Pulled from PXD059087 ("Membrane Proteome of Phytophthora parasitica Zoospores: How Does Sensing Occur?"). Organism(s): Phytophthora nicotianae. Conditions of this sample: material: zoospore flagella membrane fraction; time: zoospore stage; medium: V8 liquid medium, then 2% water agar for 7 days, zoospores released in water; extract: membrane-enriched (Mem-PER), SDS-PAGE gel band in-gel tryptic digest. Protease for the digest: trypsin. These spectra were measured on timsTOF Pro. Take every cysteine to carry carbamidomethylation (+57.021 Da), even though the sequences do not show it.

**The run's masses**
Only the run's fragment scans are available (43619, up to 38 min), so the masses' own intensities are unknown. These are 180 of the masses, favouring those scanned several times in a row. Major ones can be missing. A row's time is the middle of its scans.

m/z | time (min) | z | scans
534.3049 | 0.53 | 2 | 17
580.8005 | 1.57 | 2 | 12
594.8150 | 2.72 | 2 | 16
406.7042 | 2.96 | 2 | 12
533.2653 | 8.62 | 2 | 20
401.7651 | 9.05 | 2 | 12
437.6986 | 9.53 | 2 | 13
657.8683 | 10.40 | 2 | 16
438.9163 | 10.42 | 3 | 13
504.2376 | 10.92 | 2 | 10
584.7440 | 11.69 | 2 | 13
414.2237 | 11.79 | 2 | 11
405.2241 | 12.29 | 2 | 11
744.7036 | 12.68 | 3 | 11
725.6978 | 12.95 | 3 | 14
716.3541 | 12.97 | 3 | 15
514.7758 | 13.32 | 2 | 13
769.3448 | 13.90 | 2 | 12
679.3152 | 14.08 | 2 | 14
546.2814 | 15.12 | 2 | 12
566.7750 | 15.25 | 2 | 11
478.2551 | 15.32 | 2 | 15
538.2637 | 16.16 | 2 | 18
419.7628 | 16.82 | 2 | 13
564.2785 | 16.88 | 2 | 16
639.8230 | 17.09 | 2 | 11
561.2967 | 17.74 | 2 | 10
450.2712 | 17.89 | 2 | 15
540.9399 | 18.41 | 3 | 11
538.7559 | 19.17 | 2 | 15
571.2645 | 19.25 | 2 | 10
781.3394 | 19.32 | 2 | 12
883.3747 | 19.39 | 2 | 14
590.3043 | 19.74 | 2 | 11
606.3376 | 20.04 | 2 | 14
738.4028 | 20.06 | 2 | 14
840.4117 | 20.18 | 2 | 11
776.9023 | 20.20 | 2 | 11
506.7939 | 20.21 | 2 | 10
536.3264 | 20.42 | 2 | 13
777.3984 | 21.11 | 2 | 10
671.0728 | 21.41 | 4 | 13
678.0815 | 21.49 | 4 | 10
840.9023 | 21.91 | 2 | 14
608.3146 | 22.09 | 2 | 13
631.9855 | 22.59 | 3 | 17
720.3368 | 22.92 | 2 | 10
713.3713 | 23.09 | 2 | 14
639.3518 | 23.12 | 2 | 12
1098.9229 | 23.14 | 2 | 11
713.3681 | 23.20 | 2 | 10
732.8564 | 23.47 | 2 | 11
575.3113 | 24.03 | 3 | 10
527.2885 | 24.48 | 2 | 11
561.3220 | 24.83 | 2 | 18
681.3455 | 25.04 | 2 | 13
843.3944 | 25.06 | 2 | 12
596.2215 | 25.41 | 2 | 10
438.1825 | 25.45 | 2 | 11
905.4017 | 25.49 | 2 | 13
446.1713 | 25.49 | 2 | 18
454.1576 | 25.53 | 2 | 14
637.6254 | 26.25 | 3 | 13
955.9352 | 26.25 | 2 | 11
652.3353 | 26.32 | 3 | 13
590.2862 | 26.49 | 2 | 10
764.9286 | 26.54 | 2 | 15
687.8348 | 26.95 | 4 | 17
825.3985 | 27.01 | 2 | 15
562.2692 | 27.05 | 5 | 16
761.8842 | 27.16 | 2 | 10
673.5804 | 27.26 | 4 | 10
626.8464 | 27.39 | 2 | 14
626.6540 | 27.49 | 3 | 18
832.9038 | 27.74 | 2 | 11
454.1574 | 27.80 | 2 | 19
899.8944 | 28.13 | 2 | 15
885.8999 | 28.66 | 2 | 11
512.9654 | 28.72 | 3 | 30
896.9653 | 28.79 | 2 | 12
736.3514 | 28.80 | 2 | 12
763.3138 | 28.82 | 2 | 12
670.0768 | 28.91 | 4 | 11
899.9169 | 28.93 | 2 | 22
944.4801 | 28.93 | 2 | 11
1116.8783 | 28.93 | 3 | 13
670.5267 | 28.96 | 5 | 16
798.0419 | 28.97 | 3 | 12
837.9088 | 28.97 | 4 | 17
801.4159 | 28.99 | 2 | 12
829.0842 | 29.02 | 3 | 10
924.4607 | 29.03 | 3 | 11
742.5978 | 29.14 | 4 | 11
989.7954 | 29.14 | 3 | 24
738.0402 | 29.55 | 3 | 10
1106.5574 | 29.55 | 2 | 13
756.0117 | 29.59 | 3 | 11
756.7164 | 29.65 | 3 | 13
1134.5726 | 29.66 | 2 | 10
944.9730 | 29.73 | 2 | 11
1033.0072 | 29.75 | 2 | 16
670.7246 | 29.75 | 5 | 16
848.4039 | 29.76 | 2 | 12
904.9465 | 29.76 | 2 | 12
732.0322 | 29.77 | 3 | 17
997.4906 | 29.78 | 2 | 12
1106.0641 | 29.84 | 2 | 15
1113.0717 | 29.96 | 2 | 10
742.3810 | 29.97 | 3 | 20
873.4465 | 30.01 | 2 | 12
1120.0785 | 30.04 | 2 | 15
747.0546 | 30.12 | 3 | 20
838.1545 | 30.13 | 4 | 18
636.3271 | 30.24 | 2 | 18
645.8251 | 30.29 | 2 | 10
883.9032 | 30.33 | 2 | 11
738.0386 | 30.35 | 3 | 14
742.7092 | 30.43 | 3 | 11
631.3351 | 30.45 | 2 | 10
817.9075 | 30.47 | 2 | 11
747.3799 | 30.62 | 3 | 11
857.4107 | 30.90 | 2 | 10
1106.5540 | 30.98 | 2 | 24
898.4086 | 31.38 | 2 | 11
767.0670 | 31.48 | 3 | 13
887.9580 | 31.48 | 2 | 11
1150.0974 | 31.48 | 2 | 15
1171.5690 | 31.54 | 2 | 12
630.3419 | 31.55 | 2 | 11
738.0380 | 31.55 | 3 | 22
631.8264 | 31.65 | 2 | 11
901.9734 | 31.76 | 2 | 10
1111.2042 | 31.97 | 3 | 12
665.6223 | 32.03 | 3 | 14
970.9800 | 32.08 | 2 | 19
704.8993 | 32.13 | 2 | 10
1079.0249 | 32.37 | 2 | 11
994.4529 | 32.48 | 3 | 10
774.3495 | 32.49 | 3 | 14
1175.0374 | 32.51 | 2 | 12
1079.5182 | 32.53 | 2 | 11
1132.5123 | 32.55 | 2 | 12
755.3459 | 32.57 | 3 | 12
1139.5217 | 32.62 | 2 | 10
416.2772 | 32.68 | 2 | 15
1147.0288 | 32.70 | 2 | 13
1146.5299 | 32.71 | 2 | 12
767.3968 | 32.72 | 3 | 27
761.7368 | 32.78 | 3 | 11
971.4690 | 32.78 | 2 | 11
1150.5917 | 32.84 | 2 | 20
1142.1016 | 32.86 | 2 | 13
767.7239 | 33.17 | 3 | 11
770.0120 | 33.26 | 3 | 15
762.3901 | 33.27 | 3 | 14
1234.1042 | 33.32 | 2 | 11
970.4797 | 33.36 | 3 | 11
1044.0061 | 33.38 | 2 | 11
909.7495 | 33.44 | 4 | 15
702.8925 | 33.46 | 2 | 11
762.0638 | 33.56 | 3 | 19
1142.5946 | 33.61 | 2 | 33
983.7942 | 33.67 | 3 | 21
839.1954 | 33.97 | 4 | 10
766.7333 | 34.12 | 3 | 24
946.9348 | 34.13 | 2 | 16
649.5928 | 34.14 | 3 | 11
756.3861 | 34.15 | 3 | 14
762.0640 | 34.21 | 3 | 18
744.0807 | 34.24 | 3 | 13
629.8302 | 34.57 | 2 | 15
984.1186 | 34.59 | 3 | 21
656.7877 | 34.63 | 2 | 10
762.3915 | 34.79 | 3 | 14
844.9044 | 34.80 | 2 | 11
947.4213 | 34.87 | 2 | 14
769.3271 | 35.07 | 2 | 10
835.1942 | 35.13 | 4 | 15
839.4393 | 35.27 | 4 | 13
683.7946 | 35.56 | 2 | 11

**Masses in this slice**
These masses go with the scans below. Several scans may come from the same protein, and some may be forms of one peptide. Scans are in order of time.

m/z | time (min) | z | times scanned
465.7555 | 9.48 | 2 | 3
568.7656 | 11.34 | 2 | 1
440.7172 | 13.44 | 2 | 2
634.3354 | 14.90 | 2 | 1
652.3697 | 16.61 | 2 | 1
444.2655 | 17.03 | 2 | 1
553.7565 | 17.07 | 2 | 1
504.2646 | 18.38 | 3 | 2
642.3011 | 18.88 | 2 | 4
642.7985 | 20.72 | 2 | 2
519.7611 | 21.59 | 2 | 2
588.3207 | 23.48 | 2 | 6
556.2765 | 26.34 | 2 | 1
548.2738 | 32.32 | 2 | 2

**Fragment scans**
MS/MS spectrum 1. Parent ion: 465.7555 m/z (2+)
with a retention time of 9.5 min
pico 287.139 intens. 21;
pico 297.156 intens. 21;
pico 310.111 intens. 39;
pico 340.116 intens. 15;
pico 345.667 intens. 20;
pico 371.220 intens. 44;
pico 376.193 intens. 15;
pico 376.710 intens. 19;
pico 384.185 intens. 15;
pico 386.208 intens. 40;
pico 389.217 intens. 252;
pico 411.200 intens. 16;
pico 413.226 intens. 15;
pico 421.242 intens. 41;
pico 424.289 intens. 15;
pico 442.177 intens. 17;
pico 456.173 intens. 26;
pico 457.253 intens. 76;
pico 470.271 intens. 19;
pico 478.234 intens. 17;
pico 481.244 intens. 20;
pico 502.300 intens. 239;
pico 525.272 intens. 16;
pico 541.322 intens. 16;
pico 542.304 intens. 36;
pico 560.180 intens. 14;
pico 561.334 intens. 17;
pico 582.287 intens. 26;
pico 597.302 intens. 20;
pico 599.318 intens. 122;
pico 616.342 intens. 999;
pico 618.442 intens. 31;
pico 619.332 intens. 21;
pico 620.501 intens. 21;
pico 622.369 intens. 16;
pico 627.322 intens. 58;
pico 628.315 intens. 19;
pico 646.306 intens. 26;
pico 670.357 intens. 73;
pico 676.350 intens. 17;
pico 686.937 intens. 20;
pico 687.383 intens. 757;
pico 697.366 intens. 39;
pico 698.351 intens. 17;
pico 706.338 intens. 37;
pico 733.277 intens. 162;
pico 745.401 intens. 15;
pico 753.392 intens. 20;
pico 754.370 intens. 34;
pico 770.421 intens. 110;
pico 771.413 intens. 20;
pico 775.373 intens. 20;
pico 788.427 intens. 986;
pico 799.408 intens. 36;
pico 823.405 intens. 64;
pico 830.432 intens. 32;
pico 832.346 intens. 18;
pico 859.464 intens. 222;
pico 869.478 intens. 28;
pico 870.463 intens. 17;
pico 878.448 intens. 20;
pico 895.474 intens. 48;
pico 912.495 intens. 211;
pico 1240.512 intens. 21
Possible sequences:
1) AATANLVDR (confidence 99%)
Peak identities: y3 at 389.217 | y4 at 502.300 | y5 at 616.342 | y6 at 687.383 | y7 at 788.427 | y8 at 859.464 | b6 at 542.304 | y5-NH3 at 599.318 | y6-NH3 at 670.357 | y7-H2O at 770.421 | y7-NH3 at 771.413 | y7-NH3^2 at 386.208 | b4-H2O at 297.156 | b5-H2O at 411.200 | b6-NH3 at 525.272

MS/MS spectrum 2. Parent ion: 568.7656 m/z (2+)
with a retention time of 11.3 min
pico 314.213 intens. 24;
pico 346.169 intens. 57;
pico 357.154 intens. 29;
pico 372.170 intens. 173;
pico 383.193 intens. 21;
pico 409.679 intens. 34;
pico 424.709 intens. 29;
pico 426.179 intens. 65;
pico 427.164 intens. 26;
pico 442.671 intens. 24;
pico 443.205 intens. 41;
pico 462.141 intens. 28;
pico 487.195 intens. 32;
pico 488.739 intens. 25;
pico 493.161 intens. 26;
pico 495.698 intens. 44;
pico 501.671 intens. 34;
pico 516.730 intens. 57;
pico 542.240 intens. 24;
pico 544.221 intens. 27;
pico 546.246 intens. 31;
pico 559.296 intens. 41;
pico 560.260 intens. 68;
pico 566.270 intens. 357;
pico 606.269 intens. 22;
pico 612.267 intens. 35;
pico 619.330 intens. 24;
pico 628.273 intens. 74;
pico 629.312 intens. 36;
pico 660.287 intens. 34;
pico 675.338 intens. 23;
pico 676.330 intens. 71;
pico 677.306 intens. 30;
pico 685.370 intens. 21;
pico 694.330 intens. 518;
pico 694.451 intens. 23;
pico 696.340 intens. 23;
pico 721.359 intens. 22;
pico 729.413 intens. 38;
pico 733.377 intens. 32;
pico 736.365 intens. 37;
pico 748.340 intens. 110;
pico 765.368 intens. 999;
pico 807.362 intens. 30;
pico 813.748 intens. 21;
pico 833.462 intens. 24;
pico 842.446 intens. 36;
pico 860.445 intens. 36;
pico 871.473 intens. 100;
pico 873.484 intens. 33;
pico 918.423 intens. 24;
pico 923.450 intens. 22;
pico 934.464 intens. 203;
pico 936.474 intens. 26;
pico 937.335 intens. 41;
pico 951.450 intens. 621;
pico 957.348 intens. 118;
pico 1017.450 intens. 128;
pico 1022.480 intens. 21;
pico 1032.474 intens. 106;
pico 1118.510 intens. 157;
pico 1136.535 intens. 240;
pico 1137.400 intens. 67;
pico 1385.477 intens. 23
Possible sequences:
1) NAWAQGYGNR (confidence 99%)
Peak identities: y5 at 566.270 | y6 at 694.330 | y7 at 765.368 | y7^2 at 383.193 | y8 at 951.450 | y9 at 1022.480 | b3 at 372.170 | b4 at 443.205 | y6-NH3 at 677.306 | y7-NH3 at 748.340 | b4-NH3 at 426.179 | p-NH3^2 at 560.260 | p at 1136.535

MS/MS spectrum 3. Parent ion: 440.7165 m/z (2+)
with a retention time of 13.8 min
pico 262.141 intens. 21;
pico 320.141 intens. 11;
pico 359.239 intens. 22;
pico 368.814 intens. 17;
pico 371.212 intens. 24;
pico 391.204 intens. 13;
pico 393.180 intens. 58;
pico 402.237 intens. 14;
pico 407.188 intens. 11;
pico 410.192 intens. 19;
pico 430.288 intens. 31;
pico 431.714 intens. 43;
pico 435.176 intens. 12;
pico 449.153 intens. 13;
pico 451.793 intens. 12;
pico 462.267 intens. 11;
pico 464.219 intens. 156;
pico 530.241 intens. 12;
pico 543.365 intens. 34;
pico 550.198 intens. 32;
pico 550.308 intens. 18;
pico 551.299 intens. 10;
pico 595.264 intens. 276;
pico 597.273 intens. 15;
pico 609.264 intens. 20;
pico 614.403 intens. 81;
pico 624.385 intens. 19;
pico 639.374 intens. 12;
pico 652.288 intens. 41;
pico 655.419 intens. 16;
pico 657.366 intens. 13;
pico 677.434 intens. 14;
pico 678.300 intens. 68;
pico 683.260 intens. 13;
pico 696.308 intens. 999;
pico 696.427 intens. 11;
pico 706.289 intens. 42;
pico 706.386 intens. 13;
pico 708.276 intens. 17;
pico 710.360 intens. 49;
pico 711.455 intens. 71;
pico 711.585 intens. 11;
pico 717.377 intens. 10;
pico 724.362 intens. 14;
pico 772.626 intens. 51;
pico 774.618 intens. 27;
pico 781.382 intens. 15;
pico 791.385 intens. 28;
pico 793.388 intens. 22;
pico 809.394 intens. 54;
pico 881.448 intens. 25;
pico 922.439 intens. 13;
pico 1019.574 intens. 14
Possible sequences:
1) AITMAMDK (confidence 99%)
Peak identities: y2 at 262.141 | y3 at 393.180 | y4 at 464.219 | y5 at 595.264 | y6 at 696.308 | y7 at 809.394 | y6-H2O at 678.300 | y7-H2O at 791.385 | p-H2O^2 at 431.714 | int(TMAM) at 435.176 | int(MAMD) at 449.153

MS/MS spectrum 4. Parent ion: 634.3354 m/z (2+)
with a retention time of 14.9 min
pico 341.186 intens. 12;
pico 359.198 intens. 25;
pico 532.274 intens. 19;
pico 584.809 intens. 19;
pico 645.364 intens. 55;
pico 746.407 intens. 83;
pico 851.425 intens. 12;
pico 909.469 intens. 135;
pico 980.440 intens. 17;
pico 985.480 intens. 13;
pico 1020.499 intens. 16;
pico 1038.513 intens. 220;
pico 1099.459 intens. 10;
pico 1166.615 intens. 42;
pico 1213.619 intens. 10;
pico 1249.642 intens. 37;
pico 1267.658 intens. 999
Possible sequences:
1) TKEYTLDEIR (confidence 99%)
Peak identities: y4 at 532.274 | y5 at 645.364 | y6 at 746.407 | y7 at 909.469 | y8 at 1038.513 | y9 at 1166.615 | b3 at 359.198 | b7 at 851.425 | b8 at 980.440 | y8-H2O at 1020.499 | b3-H2O at 341.186 | p at 1267.658

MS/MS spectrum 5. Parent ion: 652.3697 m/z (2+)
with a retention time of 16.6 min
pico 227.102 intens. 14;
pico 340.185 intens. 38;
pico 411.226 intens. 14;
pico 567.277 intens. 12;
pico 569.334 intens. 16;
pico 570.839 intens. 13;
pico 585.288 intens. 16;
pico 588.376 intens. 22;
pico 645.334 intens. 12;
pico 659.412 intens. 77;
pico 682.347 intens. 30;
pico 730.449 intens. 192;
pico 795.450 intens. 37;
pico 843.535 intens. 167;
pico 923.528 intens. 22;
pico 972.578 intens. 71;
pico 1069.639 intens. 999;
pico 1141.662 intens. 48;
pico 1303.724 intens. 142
Possible sequences:
1) YAPEIAAEAIKK (confidence 99%)
Peak identities: y5 at 588.376 | y6 at 659.412 | y7 at 730.449 | y8 at 843.535 | y9 at 972.578 | y10 at 1069.639 | y11^2 at 570.839 | b6 at 645.334 | int(PE) at 227.102 | int(APEI) at 411.226

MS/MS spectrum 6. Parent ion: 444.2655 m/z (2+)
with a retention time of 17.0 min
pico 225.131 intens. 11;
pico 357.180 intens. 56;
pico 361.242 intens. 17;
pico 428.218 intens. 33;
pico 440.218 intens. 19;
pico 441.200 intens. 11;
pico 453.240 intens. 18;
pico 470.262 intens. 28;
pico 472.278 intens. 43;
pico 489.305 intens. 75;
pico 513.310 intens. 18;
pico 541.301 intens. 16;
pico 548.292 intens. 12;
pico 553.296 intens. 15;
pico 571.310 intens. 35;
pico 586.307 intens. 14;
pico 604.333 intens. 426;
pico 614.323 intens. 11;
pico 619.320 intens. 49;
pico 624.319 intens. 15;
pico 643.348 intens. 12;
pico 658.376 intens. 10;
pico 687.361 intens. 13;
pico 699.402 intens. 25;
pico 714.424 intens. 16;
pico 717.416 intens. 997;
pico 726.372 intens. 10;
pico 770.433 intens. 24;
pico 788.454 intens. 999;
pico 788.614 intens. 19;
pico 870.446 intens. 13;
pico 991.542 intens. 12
Possible sequences:
1) VAIDQLTK (confidence 99%)
Peak identities: y3 at 361.242 | y4 at 489.305 | y5 at 604.333 | y6 at 717.416 | y7 at 788.454 | y4-NH3 at 472.278 | y6-H2O at 699.402 | int(IDQ) at 357.180 | int(AIDQ) at 428.218 | int(IDQL) at 470.262

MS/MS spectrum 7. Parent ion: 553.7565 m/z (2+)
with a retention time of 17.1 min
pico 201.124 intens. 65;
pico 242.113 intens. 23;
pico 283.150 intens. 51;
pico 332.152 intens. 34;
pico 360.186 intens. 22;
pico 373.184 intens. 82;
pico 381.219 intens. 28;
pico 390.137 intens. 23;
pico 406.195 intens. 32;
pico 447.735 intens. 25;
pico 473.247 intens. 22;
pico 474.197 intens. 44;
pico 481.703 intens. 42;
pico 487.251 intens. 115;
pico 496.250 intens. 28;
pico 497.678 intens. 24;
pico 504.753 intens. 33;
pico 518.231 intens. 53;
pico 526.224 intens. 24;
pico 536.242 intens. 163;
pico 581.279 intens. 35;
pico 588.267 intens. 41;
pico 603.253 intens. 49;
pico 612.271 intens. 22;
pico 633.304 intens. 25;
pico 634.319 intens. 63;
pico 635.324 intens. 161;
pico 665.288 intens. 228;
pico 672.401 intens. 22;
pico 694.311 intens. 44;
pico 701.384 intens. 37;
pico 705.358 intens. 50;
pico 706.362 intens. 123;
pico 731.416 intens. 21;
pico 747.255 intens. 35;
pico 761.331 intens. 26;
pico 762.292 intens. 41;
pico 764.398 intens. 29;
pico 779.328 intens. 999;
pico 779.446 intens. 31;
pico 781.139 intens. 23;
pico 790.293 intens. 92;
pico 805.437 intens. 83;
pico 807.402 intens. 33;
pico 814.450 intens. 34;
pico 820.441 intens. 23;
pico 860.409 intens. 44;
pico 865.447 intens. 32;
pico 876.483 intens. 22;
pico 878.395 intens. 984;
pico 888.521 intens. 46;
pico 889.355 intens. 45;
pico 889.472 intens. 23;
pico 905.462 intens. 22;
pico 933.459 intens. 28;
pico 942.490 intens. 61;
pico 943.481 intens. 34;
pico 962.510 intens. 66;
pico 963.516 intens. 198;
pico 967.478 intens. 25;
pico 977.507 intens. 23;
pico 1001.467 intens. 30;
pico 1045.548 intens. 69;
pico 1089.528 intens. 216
Possible sequences:
1) DLVNEEMEK (confidence 95%)
Peak identities: y4 at 536.242 | y5 at 665.288 | y6 at 779.328 | y7 at 878.395 | y8^2 at 496.250 | y4-H2O at 518.231 | y6-H2O at 761.331 | y6-NH3 at 762.292 | a2 at 201.124 | int(EEM) at 390.137

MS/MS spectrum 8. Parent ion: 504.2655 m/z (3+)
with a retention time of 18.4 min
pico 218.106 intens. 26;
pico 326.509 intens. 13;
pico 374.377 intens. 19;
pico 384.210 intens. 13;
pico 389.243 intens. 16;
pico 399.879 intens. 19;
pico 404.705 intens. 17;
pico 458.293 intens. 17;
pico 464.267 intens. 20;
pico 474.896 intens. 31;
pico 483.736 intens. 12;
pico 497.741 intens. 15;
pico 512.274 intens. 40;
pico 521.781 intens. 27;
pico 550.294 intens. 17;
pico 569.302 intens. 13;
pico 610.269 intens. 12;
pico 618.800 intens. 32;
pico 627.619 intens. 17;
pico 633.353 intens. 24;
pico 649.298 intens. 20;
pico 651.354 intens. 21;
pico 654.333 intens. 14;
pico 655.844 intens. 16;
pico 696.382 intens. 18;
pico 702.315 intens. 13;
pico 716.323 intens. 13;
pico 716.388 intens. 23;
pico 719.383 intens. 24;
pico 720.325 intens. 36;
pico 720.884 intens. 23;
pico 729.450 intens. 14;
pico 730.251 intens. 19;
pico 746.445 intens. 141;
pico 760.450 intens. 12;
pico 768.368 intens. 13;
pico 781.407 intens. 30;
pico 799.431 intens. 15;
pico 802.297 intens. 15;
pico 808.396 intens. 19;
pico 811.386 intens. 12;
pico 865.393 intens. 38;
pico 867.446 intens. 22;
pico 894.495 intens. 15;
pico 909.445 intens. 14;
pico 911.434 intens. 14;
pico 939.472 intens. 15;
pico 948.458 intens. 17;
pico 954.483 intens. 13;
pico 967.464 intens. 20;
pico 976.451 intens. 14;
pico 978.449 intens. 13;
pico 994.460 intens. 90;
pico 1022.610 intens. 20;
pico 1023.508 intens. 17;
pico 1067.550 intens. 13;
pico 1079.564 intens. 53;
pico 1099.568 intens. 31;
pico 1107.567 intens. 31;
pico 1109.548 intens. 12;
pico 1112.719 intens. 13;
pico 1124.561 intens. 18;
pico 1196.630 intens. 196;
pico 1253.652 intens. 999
Possible sequences:
1) AWGPGDGRPVEELK (confidence 90%)
Peak identities: y3 at 389.243 | y8^2 at 464.267 | y9^2 at 521.781 | y10 at 1099.568 | y10^2 at 550.294 | y11 at 1196.630 | y12 at 1253.652

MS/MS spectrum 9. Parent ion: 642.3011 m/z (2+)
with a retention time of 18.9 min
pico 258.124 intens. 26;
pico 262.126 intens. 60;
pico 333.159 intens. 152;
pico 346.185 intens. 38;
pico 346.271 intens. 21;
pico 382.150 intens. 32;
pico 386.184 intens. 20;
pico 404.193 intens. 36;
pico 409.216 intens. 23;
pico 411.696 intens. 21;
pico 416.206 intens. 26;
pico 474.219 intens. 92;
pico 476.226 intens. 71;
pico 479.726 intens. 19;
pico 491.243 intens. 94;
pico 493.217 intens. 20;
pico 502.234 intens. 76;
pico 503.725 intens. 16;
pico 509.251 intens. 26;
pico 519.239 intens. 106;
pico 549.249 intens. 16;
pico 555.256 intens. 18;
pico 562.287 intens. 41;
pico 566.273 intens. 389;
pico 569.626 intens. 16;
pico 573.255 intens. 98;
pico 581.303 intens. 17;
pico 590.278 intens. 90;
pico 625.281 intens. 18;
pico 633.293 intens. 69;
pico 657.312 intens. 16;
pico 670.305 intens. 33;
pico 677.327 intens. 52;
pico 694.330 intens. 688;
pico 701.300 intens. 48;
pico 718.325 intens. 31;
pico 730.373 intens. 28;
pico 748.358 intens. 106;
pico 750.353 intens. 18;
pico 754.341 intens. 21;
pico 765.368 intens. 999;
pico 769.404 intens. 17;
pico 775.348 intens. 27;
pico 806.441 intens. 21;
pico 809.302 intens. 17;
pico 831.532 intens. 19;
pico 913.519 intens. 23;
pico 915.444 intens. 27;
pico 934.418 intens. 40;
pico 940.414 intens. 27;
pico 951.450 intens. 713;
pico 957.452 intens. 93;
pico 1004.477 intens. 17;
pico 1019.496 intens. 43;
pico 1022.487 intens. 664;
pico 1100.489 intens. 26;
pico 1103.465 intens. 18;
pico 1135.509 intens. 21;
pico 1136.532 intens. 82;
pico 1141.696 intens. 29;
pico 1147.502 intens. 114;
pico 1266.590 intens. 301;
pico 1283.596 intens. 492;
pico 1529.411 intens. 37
Relative to scan 2, the neutral mass is about 147.07 Da heavier. Shared peaks include that scan's y5, y6, y7, y8 and y9. Moved by the same mass: scan 2's b3 to 519.239 (b4 here), b4 to 590.278 (b5 here).
Possible sequences:
1) FNAWAQGYGNR (confidence 99%)
Peak identities: y3 at 346.185 | y4 at 509.251 | y5 at 566.273 | y6 at 694.330 | y7 at 765.368 | y8 at 951.450 | y8^2 at 476.226 | y9 at 1022.487 | y10 at 1136.532 | b3 at 333.159 | b4 at 519.239 | b5 at 590.278 | b7 at 775.348 | y4-H2O at 491.243 | y5-NH3 at 549.249 | y8-NH3 at 934.418 | b5-NH3 at 573.255 | b6-NH3 at 701.300 | p-H2O^2 at 633.293 | p at 1283.596 | int(AW) at 258.124 | int(WAQ) at 386.184

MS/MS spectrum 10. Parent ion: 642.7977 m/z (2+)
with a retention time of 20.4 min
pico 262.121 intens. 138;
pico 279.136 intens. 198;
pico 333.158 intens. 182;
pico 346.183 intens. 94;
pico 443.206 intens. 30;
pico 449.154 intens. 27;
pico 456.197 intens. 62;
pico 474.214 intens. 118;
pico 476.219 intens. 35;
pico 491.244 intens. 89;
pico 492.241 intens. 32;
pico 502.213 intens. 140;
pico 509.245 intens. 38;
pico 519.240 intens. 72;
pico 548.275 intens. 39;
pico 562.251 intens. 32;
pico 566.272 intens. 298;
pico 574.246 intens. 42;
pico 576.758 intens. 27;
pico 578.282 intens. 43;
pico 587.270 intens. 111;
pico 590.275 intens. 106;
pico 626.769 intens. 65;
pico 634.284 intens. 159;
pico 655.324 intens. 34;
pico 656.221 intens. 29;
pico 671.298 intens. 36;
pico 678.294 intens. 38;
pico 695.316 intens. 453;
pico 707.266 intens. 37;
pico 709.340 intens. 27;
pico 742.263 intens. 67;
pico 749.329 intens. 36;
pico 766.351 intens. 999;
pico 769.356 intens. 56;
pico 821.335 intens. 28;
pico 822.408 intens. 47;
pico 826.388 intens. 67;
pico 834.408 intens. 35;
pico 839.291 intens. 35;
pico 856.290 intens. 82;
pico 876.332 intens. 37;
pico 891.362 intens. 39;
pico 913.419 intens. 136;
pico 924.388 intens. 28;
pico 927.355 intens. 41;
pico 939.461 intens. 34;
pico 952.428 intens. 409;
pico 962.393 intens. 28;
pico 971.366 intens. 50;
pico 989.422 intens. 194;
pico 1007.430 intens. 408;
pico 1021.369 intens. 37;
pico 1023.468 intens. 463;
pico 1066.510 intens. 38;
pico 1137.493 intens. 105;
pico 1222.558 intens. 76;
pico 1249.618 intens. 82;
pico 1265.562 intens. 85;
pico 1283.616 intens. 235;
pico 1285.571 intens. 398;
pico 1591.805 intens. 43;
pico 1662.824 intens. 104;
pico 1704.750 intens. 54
Against scan 9, this peptide measures about 0.99 Da heavier. Recurring here: scan 9's b3, b4, b5, y3, y4 and y5. Moved by the same mass: scan 9's y6 to 695.316, y7 to 766.351, y8 to 952.428, y9 to 1023.468.
Possible sequences:
1) FNAWAQ(deam)GYGNR (confidence 99%)
Peak identities: y3 at 346.183 | y4 at 509.245 | y5 at 566.272 | y6 at 695.316 | y7 at 766.351 | y8 at 952.428 | y9 at 1023.468 | y10 at 1137.493 | b2 at 262.121 | b3 at 333.158 | b4 at 519.240 | b5 at 590.275 | y6-NH3 at 678.294 | y7-NH3 at 749.329 | b4-NH3 at 502.213 | a4 at 491.244 | p-NH3^2 at 634.284 | int(NAWA) at 443.206

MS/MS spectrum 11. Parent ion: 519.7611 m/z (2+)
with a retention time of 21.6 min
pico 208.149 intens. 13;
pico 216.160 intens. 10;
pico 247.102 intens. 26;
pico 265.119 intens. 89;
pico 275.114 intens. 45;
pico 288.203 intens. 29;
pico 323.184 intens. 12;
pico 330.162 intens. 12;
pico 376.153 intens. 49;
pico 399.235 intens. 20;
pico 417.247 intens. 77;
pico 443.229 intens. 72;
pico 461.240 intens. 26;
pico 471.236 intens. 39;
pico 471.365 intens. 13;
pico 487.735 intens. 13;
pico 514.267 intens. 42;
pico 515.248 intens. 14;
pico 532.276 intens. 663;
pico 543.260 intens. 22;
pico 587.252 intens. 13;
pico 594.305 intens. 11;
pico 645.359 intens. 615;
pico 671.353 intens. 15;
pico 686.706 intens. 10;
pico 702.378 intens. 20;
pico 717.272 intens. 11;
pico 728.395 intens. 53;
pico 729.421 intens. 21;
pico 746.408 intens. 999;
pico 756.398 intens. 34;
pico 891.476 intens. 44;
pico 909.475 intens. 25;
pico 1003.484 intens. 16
Compared with scan 4, this peptide measures about 229.15 Da lighter. The peaks in common include scan 4's y4, y5, y6 and y7.
Possible sequences:
1) EYTLDEIR (confidence 99%)
Peak identities: y2 at 288.203 | y3 at 417.247 | y4 at 532.276 | y5 at 645.359 | y5^2 at 323.184 | y6 at 746.408 | y7 at 909.475 | y3-H2O at 399.235 | y4-H2O at 514.267 | y4-NH3 at 515.248 | y6-H2O at 728.395 | b3-H2O at 376.153 | a2 at 265.119

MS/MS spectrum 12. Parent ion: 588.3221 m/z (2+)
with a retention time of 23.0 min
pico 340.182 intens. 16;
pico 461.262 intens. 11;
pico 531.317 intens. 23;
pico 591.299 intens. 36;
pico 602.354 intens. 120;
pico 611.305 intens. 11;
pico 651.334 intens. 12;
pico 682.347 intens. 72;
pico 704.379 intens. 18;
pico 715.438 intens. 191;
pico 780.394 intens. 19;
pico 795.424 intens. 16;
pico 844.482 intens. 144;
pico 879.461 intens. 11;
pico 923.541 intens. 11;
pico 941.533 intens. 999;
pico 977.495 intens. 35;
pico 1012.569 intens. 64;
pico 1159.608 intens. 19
Relative to scan 5, the neutral mass is about 128.10 Da lighter. Shifted by that mass: scan 5's y6 to 531.317 (y5 here), y7 to 602.354 (y6 here), y8 to 715.438 (y7 here), y9 to 844.482 (y8 here), y10 to 941.533 (y9 here).
Possible sequences:
1) YAPEIAAEAIK (confidence 99%)
Peak identities: y5 at 531.317 | y6 at 602.354 | y7 at 715.438 | y8 at 844.482 | y9 at 941.533 | y10 at 1012.569 | int(PEIAAE) at 611.305

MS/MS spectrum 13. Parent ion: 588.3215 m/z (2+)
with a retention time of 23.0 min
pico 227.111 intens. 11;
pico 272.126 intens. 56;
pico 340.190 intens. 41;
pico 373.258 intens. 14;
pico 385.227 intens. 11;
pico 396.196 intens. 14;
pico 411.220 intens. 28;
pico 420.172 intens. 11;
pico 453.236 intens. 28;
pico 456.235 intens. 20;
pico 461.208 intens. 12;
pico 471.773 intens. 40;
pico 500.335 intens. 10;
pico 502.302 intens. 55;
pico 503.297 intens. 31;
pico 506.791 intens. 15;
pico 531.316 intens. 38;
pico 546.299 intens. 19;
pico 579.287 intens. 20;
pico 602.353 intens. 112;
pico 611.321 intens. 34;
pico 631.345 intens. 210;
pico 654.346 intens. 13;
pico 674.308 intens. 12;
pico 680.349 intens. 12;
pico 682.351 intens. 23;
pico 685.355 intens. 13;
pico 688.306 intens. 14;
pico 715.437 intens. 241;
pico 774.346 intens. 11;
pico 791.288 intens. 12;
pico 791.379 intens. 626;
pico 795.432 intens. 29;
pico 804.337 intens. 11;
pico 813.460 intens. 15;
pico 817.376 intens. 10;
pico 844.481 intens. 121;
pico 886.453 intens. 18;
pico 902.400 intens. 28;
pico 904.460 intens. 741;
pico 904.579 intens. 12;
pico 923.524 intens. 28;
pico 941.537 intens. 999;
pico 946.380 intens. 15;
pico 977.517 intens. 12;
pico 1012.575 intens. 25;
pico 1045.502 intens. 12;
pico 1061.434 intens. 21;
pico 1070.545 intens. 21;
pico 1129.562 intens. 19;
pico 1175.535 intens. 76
Same precursor as scan 12 and at about the same time. Recurring here: that scan's y5, y6, y7, y8, y9 and y10.
Possible sequences:
1) YAPEIAAEAIK (confidence 99%)
Peak identities: y5 at 531.316 | y6 at 602.353 | y7 at 715.437 | y8 at 844.481 | y9 at 941.537 | y10 at 1012.575 | y10^2 at 506.791 | b4 at 461.208 | y9-H2O at 923.524 | int(AAE) at 272.126 | int(PEI) at 340.190

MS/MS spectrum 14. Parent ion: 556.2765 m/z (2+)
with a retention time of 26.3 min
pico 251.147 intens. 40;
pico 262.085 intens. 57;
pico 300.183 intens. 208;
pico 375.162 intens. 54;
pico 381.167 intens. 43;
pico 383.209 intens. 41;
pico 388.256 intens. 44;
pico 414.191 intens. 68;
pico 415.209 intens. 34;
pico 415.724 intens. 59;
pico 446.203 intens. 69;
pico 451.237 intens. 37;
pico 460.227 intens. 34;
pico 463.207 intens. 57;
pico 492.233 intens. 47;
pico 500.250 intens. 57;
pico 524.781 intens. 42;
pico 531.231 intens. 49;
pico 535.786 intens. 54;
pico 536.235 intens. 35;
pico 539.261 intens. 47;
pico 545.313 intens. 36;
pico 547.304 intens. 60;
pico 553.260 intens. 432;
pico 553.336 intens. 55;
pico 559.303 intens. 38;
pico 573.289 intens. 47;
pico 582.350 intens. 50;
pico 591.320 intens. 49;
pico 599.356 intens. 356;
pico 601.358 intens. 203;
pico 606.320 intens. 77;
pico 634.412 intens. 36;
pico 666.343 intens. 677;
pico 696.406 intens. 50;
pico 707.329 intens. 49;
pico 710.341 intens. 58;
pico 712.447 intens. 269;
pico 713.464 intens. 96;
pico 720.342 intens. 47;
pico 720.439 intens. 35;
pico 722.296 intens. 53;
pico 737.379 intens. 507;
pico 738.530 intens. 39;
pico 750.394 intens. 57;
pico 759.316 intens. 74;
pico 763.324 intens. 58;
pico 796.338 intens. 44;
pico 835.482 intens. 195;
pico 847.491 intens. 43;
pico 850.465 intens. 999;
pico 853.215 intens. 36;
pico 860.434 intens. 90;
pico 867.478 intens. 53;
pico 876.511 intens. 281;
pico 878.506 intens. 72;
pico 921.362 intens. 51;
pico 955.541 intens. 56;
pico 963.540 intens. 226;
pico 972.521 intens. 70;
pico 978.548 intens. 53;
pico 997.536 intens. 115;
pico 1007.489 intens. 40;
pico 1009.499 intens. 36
Possible sequences:
1) NM(ox)LAIFCAR (confidence 95%)
Peak identities: y4 at 553.260 | y5 at 666.343 | y6 at 737.379 | y7 at 850.465 | b2 at 262.085 | b4 at 446.203 | y4-NH3 at 536.235 | y6-NH3 at 720.342 | int(AIFC) at 492.233

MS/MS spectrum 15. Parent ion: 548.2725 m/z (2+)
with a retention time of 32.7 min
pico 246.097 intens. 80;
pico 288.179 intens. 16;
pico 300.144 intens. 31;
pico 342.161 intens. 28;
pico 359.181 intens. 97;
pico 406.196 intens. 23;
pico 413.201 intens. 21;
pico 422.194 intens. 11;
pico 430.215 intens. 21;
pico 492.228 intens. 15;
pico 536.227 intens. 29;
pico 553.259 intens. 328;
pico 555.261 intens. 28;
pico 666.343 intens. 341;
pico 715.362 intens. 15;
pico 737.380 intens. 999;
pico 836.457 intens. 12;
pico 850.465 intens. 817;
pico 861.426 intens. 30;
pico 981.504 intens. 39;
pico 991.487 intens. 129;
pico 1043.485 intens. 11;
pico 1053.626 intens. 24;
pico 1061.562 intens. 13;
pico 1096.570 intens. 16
Relative to scan 14, this peptide measures about 16.01 Da lighter. Recurring here: that scan's y4, y5, y6 and y7.
Possible sequences:
1) NMLAIFCAR (confidence 90%)
Peak identities: y4 at 553.259 | y5 at 666.343 | y6 at 737.380 | y7 at 850.465 | y8 at 981.504 | b3 at 359.181 | b4 at 430.215 | y4-NH3 at 536.227 | int(AIFC) at 492.228

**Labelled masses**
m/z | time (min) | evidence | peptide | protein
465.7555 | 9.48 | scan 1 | AATANLVDR | Uncharacterized protein (W2NY22)
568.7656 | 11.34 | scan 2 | NAWAQGYGNR | Uncharacterized protein (W2NY22)
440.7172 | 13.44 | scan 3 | AITMAMDK | MI domain-containing protein (W2NID7)
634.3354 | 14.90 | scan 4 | TKEYTLDEIR | Uncharacterized protein (W2NY22)
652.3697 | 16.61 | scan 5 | YAPEIAAEAIKK | MI domain-containing protein (W2NID7)
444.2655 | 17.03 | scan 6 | VAIDQLTK | MI domain-containing protein (W2NID7)
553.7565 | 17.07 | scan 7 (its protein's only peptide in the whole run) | DLVNEEMEK | Glutathione reductase (W2LD01) (rests on one peptide)
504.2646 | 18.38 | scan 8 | AWGPGDGRPVEELK | MI domain-containing protein (W2NID7)
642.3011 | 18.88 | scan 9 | FNAWAQGYGNR | Uncharacterized protein (W2NY22)
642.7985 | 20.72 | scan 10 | FNAWAQ(deam)GYGNR | Uncharacterized protein (W2NY22)
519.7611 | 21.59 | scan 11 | EYTLDEIR | Uncharacterized protein (W2NY22)
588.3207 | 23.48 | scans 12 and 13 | YAPEIAAEAIK | MI domain-containing protein (W2NID7)
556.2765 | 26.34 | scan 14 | NM(ox)LAIFCAR | MI domain-containing protein (W2NID7)
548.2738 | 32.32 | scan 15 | NMLAIFCAR | MI domain-containing protein (W2NID7)

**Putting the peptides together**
- Scans 1, 2, 4, 9, 10 and 11: 5 peptides of Uncharacterized protein (AM587_10014839, W2NY22). These scans cover residues 2-11, 30-38 and 55-65 of its 107 residues.
- Scans 3, 5, 6, 8, 12, 13, 14 and 15: 6 peptides of MI domain-containing protein (L914_07044, W2NID7). These scans cover residues 165-172, 220-228, 248-259 and 272-293 of its 408 residues.